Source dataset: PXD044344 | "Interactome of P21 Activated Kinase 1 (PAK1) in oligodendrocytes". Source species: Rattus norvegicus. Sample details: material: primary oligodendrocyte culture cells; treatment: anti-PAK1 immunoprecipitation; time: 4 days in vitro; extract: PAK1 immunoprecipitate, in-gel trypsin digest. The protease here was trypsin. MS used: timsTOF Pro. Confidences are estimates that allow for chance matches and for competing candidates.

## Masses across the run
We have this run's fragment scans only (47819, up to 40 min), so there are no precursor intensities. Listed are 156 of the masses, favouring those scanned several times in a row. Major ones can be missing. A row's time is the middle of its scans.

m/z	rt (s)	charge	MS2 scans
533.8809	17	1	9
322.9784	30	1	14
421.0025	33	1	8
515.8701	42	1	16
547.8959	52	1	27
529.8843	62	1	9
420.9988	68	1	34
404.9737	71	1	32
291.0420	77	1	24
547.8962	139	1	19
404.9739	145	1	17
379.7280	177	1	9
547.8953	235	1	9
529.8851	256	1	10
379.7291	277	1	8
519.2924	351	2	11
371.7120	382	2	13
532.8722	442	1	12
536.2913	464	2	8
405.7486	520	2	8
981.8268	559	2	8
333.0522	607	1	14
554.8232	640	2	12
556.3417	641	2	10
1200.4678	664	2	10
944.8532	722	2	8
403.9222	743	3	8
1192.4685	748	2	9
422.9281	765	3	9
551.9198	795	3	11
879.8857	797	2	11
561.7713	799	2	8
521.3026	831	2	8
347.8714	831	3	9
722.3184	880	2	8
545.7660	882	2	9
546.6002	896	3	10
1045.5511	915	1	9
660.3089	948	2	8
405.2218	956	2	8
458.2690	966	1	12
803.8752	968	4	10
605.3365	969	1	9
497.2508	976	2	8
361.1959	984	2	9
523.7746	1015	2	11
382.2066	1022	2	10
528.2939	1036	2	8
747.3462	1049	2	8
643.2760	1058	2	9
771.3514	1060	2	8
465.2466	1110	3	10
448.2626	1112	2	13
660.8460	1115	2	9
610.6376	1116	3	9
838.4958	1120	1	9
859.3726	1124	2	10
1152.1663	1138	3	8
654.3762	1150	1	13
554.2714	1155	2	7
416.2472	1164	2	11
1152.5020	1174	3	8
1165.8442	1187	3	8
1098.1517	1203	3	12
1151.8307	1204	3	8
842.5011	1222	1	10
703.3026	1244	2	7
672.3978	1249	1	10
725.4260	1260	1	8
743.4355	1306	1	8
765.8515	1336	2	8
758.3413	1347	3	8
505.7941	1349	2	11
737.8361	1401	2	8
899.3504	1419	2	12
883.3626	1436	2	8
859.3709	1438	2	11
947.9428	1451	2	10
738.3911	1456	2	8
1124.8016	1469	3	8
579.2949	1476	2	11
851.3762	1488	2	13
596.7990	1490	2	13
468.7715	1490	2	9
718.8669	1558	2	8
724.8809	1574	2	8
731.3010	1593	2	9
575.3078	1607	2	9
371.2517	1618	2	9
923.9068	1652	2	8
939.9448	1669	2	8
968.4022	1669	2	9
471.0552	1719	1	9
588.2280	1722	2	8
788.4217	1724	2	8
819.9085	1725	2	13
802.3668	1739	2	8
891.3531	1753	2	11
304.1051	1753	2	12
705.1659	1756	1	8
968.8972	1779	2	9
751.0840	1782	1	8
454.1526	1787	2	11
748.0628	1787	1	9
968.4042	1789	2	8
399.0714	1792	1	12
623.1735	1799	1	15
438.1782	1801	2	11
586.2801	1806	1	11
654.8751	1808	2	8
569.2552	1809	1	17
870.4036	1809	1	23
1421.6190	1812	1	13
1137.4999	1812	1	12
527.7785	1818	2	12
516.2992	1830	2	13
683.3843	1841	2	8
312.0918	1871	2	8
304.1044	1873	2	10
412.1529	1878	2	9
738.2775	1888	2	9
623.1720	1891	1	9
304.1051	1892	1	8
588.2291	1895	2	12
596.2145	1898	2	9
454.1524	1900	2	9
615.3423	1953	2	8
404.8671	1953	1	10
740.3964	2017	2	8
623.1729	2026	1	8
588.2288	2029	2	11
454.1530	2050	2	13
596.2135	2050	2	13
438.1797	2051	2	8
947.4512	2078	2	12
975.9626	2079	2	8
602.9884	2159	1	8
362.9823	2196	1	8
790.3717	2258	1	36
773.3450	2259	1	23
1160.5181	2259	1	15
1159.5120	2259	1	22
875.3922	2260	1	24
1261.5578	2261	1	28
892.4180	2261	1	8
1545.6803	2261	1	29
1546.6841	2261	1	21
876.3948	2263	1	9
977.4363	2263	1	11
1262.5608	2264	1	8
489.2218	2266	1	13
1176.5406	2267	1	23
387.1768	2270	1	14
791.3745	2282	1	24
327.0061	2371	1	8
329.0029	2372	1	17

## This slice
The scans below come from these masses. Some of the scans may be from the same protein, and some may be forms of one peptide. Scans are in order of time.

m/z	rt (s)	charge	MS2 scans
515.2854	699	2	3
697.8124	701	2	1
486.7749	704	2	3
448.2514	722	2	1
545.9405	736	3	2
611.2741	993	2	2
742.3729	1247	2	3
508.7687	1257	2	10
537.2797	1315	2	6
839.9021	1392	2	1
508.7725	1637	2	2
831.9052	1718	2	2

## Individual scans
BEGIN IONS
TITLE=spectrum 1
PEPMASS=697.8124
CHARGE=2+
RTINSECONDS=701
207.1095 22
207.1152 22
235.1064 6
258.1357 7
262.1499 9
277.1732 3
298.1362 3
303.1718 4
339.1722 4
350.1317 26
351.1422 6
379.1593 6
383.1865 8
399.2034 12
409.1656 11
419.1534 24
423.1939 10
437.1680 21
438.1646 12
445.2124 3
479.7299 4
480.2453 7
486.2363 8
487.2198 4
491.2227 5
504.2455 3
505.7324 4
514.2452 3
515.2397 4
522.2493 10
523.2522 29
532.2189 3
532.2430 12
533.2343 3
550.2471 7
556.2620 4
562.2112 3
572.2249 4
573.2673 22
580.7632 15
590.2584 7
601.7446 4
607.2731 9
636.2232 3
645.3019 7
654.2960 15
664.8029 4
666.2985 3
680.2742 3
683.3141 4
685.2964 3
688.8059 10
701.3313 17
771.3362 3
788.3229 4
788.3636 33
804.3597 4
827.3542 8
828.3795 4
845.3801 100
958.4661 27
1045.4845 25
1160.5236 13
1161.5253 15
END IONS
Labelled peaks: y2 +SR = 262.1499; y3 +H = 399.2034; y4 +S = 486.2363; y5 +S = 573.2673; y6 +Q = 701.3313; y7 +S = 788.3636; y8 +G = 845.3801; y8(2+) = 423.1939; y9 +L = 958.4661; y9(2+) = 479.7299; y10 +S = 1045.4845; y10(2+) = 523.2522; y11 +D = 1160.5236; y11(2+) = 580.7632; y12(2+) +F = 654.2960; b2 +SF = 235.1064; b3 +D = 350.1317; b4 +S = 437.1680; b5 +L = 550.2471; b6 +G = 607.2731; y6-H2O = 683.3141; y7-NH3 = 771.3362; y10-H2O(2+) = 514.2452; y12-H2O(2+) = 645.3019; b4-H2O = 419.1534; b5-H2O = 532.2430; b8-H2O = 804.3597; b12-H2O(2+) = 601.7446; a2 = 207.1152; a5 = 522.2493; p-H2O(2+) = 688.8059; y11 iso1 = 1161.5253
Possible sequences: {"SFDSLGSQSSHSR": "confident, 99%"}
Source protein: Rho guanine nucleotide exchange factor 7 (Arhgef7, A0A8I6AP31)

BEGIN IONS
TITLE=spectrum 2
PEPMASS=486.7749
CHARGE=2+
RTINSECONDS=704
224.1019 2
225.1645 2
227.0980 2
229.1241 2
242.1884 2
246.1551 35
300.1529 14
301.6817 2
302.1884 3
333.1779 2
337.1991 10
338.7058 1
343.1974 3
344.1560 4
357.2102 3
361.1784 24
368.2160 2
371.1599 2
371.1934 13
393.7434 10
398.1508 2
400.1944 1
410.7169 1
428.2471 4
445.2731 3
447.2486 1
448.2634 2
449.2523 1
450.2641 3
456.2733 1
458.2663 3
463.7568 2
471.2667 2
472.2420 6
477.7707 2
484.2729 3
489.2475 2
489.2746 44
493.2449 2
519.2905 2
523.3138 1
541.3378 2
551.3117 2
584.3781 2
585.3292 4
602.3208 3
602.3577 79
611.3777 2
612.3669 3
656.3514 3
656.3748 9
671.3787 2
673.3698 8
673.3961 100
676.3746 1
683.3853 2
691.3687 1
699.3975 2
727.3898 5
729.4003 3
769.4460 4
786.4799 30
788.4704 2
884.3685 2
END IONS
Labelled peaks: y2 +AR = 246.1551; y3 +D = 361.1784; y4 +K = 489.2746; y5 +L = 602.3577; y5(2+) = 301.6817; y6 +A = 673.3961; y6(2+) = 337.1991; y7 +L = 786.4799; y7(2+) = 393.7434; y8(2+) +E = 458.2663; b3 +GEL = 300.1529; b4 +A = 371.1934; b5 +L = 484.2729; b6 +K = 612.3669; b7 +D = 727.3898; y2-NH3 = 229.1241; y3-NH3 = 344.1560; y4-H2O = 471.2667; y4-NH3 = 472.2420; y5-NH3 = 585.3292; y6-NH3 = 656.3748; y7-NH3 = 769.4460; y8-H2O(2+) = 449.2523; a4 = 343.1974; a7 = 699.3975; p-H2O(2+) = 477.7707; int LKD = 357.2102; int ALKD = 428.2471
Possible sequences: {"GELALKDAR": "confident, 99%"}
Source protein: Keratin, type II cytoskeletal 5 (KRT5, P13647, Homo sapiens) (or a close relative), a common contaminant

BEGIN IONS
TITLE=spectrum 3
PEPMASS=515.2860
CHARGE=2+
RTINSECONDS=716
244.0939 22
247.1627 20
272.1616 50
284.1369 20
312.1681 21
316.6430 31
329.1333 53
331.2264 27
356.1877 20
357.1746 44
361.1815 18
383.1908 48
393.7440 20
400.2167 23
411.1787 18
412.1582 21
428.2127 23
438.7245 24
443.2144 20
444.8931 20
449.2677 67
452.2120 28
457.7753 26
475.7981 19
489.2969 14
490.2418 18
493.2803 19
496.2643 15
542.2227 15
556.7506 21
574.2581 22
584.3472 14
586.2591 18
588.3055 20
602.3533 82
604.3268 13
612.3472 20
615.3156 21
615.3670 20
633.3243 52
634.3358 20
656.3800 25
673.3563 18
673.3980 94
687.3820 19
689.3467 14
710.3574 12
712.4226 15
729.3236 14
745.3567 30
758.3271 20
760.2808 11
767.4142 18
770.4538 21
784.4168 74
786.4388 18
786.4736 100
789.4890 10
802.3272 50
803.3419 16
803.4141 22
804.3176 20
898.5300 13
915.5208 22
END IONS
Against scan 2, the neutral mass is about 57.02 Da heavier. Recurring here: that scan's y3, y5, y6, y7 and y7(2+). Moved by the same mass: scan 2's b3 to 357.1746, b4 to 428.2127, b7 to 784.4168.
Labelled peaks: y3 +DAR = 361.1815; y5 +LK = 602.3533; y6 +A = 673.3980; y7 +L = 786.4736; y7(2+) = 393.7440; y8 +E = 915.5208; b2 +[Carbamidomethyl]-GE = 244.0939; b3 +L = 357.1746; b4 +A = 428.2127; b7 +LKD = 784.4168; y5-H2O = 584.3472; a4 = 400.2167
Possible sequences: {"[Carbamidomethyl]-GELALKDAR": "leaning, 70%", "GE[Carbamidomethyl]LALKDAR": "doubtful, 15%"}
The fragments leave the site open.
Source protein: Keratin, type II cytoskeletal 5 (KRT5, P13647, Homo sapiens) (or a close relative), a common contaminant

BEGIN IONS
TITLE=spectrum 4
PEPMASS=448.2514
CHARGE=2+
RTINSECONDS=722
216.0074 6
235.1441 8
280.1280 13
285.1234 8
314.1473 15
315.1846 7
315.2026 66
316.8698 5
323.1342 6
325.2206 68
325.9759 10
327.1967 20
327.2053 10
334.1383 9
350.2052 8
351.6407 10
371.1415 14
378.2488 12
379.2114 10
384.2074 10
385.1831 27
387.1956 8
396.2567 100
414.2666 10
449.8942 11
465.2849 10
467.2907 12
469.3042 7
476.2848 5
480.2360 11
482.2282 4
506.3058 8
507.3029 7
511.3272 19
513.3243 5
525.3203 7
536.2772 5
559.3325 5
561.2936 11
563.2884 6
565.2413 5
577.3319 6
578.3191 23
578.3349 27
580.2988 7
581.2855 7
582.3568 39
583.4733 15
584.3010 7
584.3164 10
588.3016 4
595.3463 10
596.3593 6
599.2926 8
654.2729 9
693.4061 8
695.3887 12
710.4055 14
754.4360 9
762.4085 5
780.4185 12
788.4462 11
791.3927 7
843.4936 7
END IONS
Labelled peaks: y3 +KAP = 315.2026; y4 +V = 414.2666; y5 +P = 511.3272; y6 +A = 582.3568; y7 +Q = 710.4055; b3 +[Carbamidomethyl]-GAQ = 314.1473; b4 +A = 385.1831; b5 +P = 482.2282; y4-H2O = 396.2567; y7-NH3 = 693.4061; b6-H2O = 563.2884; int PVK = 325.2206
Possible sequences: {"[Carbamidomethyl]-GAQAPVKAP": "leaning, 65%"}
Source protein: Large ribosomal subunit protein eL29 (Rpl29, P25886), if the peptide is right

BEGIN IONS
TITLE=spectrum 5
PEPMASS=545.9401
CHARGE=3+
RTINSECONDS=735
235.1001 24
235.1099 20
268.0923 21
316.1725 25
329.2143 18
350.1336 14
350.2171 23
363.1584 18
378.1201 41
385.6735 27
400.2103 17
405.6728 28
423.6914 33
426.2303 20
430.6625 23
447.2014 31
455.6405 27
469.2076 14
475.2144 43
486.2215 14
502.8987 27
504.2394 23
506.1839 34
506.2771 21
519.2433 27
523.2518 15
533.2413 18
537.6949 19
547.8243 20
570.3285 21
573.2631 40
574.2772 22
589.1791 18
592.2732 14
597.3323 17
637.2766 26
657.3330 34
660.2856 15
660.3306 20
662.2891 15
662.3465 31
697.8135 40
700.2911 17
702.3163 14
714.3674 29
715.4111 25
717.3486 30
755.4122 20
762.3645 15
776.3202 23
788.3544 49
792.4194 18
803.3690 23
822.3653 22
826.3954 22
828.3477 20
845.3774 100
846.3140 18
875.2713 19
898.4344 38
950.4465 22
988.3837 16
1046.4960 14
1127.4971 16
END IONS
Compared with scan 1, this peptide measures about 241.19 Da heavier. Recurring here: that scan's y5, y7, y8 and y10(2+).
Labelled peaks: y5 = 573.2631; y7 +SQ = 788.3544; y8 +G = 845.3774; y10(2+) +SL = 523.2518; y13(2+) +SFD = 697.8135; b3 +IKS = 329.2143; y4-NH3 = 469.2076; y4-NH3(2+) = 235.1099; y7-H2O(2+) = 385.6735; y8-NH3 = 828.3477; b5-NH3 = 574.2772; b6-H2O = 660.3306; b10-NH3 = 1046.4960; int SFD = 350.1336
Possible sequences: {"IKSFDSLGSQSSHSR": "fairly confident, 90%"}
Source protein: Rho guanine nucleotide exchange factor 7 (Arhgef7, A0A8I6AP31)

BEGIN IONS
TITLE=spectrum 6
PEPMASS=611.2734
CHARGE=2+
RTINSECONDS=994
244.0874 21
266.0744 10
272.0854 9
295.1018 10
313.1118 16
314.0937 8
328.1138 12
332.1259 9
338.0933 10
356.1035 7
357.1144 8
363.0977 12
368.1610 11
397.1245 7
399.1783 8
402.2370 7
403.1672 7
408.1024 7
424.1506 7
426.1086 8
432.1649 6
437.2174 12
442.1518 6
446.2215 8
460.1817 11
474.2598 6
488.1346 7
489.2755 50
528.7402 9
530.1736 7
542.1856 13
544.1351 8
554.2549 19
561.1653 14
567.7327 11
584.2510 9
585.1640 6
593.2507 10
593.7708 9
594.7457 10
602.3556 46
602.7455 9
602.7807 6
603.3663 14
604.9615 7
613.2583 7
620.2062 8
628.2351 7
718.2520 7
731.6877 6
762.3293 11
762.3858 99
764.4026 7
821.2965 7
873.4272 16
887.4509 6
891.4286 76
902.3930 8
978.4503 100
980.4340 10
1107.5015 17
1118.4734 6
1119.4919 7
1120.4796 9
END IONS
Labelled peaks: y3 +NIR = 402.2370; y4 +S = 489.2755; y5 +L = 602.3556; y6 +C[Carbamidomethyl] = 762.3858; y7 +E = 891.4286; y7(2+) = 446.2215; y8 +S = 978.4503; y9 +E = 1107.5015; y9(2+) = 554.2549; b2 +NE = 244.0874; y7-H2O = 873.4272; y7-H2O(2+) = 437.2174; b3-H2O = 313.1118; b3-NH3 = 314.0937; b4-H2O = 442.1518
Possible sequences: {"NESEC[Carbamidomethyl]LSNIR": "confident, 99%"}
Source protein: Rho guanine nucleotide exchange factor 7 (Arhgef7, A0A8I6AP31)

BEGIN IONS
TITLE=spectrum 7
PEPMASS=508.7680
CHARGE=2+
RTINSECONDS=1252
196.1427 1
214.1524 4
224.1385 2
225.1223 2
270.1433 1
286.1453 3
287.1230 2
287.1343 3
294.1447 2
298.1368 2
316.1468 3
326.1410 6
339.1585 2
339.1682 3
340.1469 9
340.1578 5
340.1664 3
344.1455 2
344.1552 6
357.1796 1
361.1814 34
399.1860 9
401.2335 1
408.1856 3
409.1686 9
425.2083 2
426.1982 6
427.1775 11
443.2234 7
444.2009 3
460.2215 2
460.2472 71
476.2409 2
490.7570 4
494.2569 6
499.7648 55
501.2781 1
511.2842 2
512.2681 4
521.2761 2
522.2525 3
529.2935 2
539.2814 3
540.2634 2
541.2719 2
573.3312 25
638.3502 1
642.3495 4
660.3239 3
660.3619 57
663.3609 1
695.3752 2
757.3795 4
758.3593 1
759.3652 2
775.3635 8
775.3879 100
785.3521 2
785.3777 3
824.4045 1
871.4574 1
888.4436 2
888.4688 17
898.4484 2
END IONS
Labelled peaks: y3 +GER = 361.1814; y4 +V = 460.2472; y5 +I = 573.3312; y6 +S = 660.3619; y7 +D = 775.3879; y8 +L = 888.4688; b4 = 444.2009; y2-H2O = 286.1453; y2-NH3 = 287.1343; y3-NH3 = 344.1552; y4-NH3 = 443.2234; y6-H2O = 642.3495; y7-H2O = 757.3795; y7-NH3 = 758.3593; b2-H2O = 224.1385; b2-NH3 = 225.1223; b3-H2O = 339.1682; b3-NH3 = 340.1469; b4-H2O = 426.1982; b4-NH3 = 427.1775; b5-H2O = 539.2814; b5-NH3 = 540.2634; b6-H2O = 638.3502; b8-H2O = 824.4045; a2 = 214.1524; p-H2O(2+) = 499.7648; int LDS-H2O = 298.1368; int LDS = 316.1468
Possible sequences: {"QLDSIVGER": "confident, 99%"}
Source protein: Keratin, type II cytoskeletal 5 (KRT5, P13647, Homo sapiens) (or a close relative), a common contaminant

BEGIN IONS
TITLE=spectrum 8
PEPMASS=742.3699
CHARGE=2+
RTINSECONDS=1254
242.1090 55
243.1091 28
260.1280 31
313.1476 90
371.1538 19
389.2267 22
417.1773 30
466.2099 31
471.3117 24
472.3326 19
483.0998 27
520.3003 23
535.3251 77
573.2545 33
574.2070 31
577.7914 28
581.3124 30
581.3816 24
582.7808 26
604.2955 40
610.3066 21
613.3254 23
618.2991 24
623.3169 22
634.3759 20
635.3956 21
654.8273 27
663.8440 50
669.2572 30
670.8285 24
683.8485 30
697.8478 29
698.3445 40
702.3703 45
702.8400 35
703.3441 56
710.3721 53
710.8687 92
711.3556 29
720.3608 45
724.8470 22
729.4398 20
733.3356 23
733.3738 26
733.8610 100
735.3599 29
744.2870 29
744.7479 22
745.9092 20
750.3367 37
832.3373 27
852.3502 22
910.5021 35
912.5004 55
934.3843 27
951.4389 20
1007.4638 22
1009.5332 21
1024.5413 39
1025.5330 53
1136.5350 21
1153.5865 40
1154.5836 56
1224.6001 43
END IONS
Labelled peaks: y4 = 535.3251; y7 +EFV = 910.5021; y8 +N = 1024.5413; y9 +E = 1153.5865; y11-NH3(2+) = 654.8273; b2-H2O = 242.1090; b3-H2O = 313.1476; b7-H2O = 832.3373; p-CH4SO(2+) = 710.3721; p-H2O(2+) = 733.3738; p-NH3(2+) = 733.8610; y9 iso1 = 1154.5836
Possible sequences: {"[Carbamidomethyl]-TTAENEFVM[Oxidation]LKK": "doubtful, 35%"}
Source protein: Keratin, type II cytoskeletal 5 (KRT5, P13647, Homo sapiens) (or a close relative), a common contaminant, if the peptide is right

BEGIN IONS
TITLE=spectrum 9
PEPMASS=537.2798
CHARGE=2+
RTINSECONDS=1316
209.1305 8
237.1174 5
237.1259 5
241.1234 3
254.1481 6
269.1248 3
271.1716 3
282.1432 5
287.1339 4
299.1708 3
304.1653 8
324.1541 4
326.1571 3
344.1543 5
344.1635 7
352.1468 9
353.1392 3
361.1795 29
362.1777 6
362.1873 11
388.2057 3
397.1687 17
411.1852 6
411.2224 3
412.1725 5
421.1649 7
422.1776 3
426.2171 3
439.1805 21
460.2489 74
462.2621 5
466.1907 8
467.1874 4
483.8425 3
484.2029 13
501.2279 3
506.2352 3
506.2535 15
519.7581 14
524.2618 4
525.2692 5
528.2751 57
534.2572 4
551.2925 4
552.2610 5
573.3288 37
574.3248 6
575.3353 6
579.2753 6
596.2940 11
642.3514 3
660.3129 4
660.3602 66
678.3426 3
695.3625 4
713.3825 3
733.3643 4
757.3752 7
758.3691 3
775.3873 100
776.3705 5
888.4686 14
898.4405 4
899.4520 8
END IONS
Compared with scan 7, the neutral mass is about 57.02 Da heavier. Shared peaks include scan 7's y3, y4, y5, y6, y7 and y8. Shifted by that mass: that scan's b4 to 501.2279.
Labelled peaks: y2 +ER = 304.1653; y3 +G = 361.1795; y4 +V = 460.2489; y5 +I = 573.3288; y6 +S = 660.3602; y7 +D = 775.3873; y7(2+) = 388.2057; y8 +L = 888.4686; b2 +[Carbamidomethyl]-QL = 299.1708; b4 +DS = 501.2279; b6 +IV = 713.3825; b8 +GE = 899.4520; y2-NH3 = 287.1339; y3-NH3 = 344.1543; y6-H2O = 642.3514; y7-H2O = 757.3752; y7-NH3 = 758.3691; b2-NH3 = 282.1432; b3-NH3 = 397.1687; b4-NH3 = 484.2029; b5-H2O = 596.2940; b6-H2O = 695.3625; a2 = 271.1716; p-H2O(2+) = 528.2751
Possible sequences: {"[Carbamidomethyl]-QLDSIVGER": "leaning, 75%"}
Source protein: Keratin, type II cytoskeletal 5 (KRT5, P13647, Homo sapiens) (or a close relative), a common contaminant, if the peptide is right

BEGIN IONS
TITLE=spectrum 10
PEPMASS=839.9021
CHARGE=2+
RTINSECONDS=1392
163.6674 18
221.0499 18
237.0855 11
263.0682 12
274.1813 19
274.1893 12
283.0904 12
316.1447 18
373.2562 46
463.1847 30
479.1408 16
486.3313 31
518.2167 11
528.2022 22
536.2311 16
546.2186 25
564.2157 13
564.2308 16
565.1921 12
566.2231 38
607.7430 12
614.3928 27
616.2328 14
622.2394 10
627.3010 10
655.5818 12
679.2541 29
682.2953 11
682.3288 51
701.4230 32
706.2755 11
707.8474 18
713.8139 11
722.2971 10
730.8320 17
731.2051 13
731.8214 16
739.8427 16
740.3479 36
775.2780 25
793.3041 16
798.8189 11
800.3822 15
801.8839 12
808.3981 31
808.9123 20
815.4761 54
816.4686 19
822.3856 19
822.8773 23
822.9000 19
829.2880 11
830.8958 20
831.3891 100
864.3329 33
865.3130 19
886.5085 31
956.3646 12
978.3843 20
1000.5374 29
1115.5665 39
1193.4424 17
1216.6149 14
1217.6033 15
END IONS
Labelled peaks: y2 +VR = 274.1893; y3 +V = 373.2562; y4 +L = 486.3313; y5 +Q = 614.3928; y6 +S = 701.4230; y7 +N = 815.4761; y8 +A = 886.5085; y9 +N = 1000.5374; y10 +D = 1115.5665; y11 +T = 1216.6149; y12(2+) +M[Oxidation] = 682.3288; y13(2+) +D = 739.8427; b3 +SLD = 316.1447; b4 +M[Oxidation] = 463.1847; b5 +T = 564.2308; b6 +D = 679.2541; b7 +N = 793.3041; b8 +A = 864.3329; b9 +N = 978.3843; b11 +SQ = 1193.4424; y13-CH4SO(2+) = 707.8474; y13-H2O(2+) = 730.8320; b5-H2O = 546.2186; b7-H2O = 775.2780; a5 = 536.2311; p-H2O(2+) = 830.8958; p-NH3(2+) = 831.3891; int DM[Oxidation] = 263.0682; int DM[Oxidation]TD = 479.1408
Possible sequences: {"SLDM[Oxidation]TDNANSQLVVR": "confident, 99%"}
Source protein: Rho guanine nucleotide exchange factor 7 (Arhgef7, A0A8I6AP31)

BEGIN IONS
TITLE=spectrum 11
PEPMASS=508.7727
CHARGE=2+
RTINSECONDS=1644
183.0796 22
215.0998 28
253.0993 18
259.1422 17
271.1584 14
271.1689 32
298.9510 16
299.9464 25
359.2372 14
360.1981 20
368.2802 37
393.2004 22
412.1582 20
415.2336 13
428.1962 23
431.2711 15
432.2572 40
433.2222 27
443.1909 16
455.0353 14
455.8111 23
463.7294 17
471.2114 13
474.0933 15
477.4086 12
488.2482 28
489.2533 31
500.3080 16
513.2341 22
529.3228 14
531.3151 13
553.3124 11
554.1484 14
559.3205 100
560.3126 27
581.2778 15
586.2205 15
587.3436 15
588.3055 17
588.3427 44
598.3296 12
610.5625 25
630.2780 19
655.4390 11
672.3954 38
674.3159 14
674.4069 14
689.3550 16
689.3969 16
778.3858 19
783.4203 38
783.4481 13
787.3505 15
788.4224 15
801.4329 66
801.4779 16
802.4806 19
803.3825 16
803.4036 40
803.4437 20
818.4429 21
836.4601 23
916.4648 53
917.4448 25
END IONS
Labelled peaks: none made
Possible sequences: unidentified

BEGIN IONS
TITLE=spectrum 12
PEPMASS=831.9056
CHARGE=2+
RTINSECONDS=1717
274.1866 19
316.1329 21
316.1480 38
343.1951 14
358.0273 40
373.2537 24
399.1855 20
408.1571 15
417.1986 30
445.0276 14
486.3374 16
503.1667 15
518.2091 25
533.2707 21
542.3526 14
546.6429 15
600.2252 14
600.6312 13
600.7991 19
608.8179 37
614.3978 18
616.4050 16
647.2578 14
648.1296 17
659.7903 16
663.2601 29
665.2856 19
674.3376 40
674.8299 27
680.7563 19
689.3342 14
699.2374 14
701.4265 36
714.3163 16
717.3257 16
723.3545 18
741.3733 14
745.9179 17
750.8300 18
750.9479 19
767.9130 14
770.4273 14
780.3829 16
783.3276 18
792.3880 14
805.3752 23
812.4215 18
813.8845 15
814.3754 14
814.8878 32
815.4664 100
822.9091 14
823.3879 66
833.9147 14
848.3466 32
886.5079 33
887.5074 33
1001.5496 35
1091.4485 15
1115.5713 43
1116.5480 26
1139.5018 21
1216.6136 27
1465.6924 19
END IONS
Against scan 10, this peptide measures about 15.99 Da lighter. Recurring here: that scan's y3, y4, y5, y6, y7, y8, y10 and y11. Moved by the same mass, divided by the ion's charge: scan 10's b6 to 663.2601, b8 to 848.3466, y12(2+) to 674.3376.
Labelled peaks: y2 +VR = 274.1866; y3 +V = 373.2537; y4 +L = 486.3374; y5 +Q = 614.3978; y6 +S = 701.4265; y7 +N = 815.4664; y8 +A = 886.5079; y10 +DN = 1115.5713; y11 +T = 1216.6136; y11(2+) = 608.8179; y12(2+) +M = 674.3376; b3 +SLD = 316.1480; b6 +MTD = 663.2601; b8 +NA = 848.3466; p-H2O(2+) = 822.9091; p-NH3(2+) = 823.3879; y8 iso1 = 887.5074
Possible sequences: {"SLDMTDNANSQLVVR": "confident, 99%"}
Source protein: Rho guanine nucleotide exchange factor 7 (Arhgef7, A0A8I6AP31)

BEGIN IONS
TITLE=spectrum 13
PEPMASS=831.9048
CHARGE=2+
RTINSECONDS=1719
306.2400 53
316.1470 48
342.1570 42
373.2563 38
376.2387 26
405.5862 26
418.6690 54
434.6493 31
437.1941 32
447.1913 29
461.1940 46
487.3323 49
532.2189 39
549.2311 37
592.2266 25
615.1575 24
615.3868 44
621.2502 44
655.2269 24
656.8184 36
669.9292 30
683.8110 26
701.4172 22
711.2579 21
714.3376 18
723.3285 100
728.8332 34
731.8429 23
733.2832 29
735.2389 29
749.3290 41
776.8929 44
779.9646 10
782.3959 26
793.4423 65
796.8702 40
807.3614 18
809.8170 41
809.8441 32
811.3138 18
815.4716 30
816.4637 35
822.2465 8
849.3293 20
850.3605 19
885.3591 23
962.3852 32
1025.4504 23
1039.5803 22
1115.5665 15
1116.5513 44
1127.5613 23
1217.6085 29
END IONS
The same precursor as scan 12 and at about the same time. Recurring here: that scan's b3, y3, y6, y7 and y10.
Labelled peaks: y3 +VVR = 373.2563; y6 +SQL = 701.4172; y7 +N = 815.4716; y10 +DNA = 1115.5665; y13(2+) +DMT = 731.8429; b3 +SLD = 316.1470; b4 +M = 447.1913; b9 = 962.3852; y13-NH3(2+) = 723.3285
Possible sequences: {"SLDMTDNANSQLVVR": "confident, 99%"}
Source protein: Rho guanine nucleotide exchange factor 7 (Arhgef7, A0A8I6AP31)

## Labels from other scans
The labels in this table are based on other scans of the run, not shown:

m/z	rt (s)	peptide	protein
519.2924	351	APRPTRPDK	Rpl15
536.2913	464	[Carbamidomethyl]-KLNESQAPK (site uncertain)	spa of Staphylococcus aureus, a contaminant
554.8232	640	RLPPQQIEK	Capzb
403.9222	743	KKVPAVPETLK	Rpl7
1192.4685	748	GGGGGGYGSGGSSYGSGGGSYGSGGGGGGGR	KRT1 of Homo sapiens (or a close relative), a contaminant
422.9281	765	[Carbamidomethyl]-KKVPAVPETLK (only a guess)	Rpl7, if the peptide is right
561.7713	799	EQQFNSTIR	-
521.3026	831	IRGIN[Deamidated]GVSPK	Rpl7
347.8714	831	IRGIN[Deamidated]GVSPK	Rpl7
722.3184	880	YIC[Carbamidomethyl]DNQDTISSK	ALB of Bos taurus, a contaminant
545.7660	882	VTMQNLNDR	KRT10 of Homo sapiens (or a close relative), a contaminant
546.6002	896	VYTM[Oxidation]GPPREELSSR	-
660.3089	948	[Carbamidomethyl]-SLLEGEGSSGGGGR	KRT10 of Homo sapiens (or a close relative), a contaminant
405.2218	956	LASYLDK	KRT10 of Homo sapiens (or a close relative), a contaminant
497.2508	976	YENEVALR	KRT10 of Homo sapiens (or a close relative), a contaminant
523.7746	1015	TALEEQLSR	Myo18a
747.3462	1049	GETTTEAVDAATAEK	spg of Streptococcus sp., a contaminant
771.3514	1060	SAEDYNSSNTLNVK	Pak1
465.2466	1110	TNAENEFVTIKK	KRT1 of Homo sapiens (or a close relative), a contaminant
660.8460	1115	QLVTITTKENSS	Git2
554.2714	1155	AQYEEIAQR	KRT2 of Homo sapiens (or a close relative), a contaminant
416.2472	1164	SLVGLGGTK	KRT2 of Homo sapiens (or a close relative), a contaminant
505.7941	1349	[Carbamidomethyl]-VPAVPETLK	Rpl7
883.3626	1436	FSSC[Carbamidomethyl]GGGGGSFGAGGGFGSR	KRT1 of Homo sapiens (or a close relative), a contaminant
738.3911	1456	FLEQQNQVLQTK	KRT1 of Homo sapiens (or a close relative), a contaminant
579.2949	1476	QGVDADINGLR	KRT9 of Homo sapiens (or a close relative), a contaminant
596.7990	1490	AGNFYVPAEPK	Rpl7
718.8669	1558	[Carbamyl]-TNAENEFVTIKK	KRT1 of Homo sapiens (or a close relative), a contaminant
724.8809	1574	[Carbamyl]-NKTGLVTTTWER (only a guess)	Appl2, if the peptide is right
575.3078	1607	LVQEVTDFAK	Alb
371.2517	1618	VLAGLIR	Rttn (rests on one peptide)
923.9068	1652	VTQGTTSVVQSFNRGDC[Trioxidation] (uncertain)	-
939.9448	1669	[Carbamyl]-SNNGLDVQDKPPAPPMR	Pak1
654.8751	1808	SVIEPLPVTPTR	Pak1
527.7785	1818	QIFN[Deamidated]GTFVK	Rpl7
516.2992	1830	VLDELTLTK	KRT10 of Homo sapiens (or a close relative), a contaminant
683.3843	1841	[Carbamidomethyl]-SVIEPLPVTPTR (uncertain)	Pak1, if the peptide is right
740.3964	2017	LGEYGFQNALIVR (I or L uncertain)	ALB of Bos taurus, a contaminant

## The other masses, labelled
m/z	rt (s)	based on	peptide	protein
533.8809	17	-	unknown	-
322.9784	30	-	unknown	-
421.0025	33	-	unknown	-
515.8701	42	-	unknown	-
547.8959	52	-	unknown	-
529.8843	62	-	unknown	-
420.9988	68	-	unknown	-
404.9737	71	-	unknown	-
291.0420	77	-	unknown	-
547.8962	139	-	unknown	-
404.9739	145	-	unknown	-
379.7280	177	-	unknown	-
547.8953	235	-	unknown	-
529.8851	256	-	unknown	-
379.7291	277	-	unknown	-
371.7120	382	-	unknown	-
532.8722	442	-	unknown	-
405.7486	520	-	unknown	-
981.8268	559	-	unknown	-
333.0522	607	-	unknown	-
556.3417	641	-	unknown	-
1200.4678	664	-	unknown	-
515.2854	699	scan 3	[Carbamidomethyl]-GELALKDAR (site uncertain)	KRT5 of Homo sapiens (or a close relative), a contaminant
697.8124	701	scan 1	SFDSLGSQSSHSR	Arhgef7
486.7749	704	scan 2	GELALKDAR	KRT5 of Homo sapiens (or a close relative), a contaminant
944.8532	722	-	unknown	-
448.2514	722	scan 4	[Carbamidomethyl]-GAQAPVKAP (uncertain)	Rpl29, if the peptide is right
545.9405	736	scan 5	IKSFDSLGSQSSHSR	Arhgef7
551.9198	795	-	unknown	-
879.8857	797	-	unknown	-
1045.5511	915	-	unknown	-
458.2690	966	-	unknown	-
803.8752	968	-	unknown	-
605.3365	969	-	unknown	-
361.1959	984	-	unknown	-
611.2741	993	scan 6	NESEC[Carbamidomethyl]LSNIR	Arhgef7
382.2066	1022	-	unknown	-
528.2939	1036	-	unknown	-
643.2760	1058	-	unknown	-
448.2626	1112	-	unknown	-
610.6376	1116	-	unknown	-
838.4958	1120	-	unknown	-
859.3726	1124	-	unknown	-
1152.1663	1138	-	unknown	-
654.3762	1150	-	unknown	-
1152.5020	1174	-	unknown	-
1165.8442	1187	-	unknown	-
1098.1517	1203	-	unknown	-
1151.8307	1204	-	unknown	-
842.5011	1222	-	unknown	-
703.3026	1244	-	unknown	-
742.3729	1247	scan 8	[Carbamidomethyl]-TTAENEFVM[Oxidation]LKK (only a guess)	KRT5 of Homo sapiens (or a close relative), a contaminant, if the peptide is right
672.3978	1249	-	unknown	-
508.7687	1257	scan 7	QLDSIVGER	KRT5 of Homo sapiens (or a close relative), a contaminant
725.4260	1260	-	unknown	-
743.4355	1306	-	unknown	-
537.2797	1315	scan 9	[Carbamidomethyl]-QLDSIVGER (uncertain)	KRT5 of Homo sapiens (or a close relative), a contaminant, if the peptide is right
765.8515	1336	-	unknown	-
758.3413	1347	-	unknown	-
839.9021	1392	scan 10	SLDM[Oxidation]TDNANSQLVVR	Arhgef7
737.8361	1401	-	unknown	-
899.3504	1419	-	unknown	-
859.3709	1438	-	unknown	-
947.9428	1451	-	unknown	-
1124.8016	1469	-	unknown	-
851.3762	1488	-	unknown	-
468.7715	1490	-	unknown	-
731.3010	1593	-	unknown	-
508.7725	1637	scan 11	unknown	-
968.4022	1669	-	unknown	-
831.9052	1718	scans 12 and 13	SLDMTDNANSQLVVR	Arhgef7
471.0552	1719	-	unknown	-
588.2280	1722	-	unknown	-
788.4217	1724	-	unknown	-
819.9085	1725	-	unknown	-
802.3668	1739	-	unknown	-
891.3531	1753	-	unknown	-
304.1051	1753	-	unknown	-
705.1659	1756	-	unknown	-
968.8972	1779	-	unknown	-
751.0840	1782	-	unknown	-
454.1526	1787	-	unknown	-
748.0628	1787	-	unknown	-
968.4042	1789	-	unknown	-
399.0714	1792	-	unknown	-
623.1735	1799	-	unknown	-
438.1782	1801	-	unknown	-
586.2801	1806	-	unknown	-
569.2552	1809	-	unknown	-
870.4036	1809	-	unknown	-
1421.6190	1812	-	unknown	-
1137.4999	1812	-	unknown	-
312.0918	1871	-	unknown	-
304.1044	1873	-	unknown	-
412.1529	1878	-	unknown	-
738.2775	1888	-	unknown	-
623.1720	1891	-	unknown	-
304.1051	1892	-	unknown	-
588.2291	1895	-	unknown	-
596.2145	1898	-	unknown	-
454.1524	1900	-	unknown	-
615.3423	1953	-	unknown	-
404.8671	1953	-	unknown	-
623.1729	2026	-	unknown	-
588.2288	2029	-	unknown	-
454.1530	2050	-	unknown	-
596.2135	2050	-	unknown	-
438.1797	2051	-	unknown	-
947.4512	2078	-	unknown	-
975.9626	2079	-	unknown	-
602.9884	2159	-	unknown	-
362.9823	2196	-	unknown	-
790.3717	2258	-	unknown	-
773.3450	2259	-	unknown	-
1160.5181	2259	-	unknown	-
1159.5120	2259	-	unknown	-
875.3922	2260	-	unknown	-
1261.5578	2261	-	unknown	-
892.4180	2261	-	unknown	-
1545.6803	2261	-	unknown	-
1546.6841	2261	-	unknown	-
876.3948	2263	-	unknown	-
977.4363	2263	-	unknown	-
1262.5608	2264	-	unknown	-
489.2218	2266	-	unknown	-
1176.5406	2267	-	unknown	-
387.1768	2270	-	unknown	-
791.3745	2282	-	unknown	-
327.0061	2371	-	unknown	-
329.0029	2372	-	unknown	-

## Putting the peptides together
- Scans 1, 5, 6, 10, 12 and 13: 4 peptides of Rho guanine nucleotide exchange factor 7 (Arhgef7, A0A8I6AP31). These scans cover residues 130-139, 198-212 and 223-237 of its 930 residues.
- Scans 2, 3 and 7: 2 peptides of Keratin, type II cytoskeletal 5 (KRT5, P13647, Homo sapiens), a common contaminant. These scans cover residues 229-237 and 421-429 of its 590 residues. 1 of the peptides could also come from a close relative. Scans 8 and 9 may belong here too.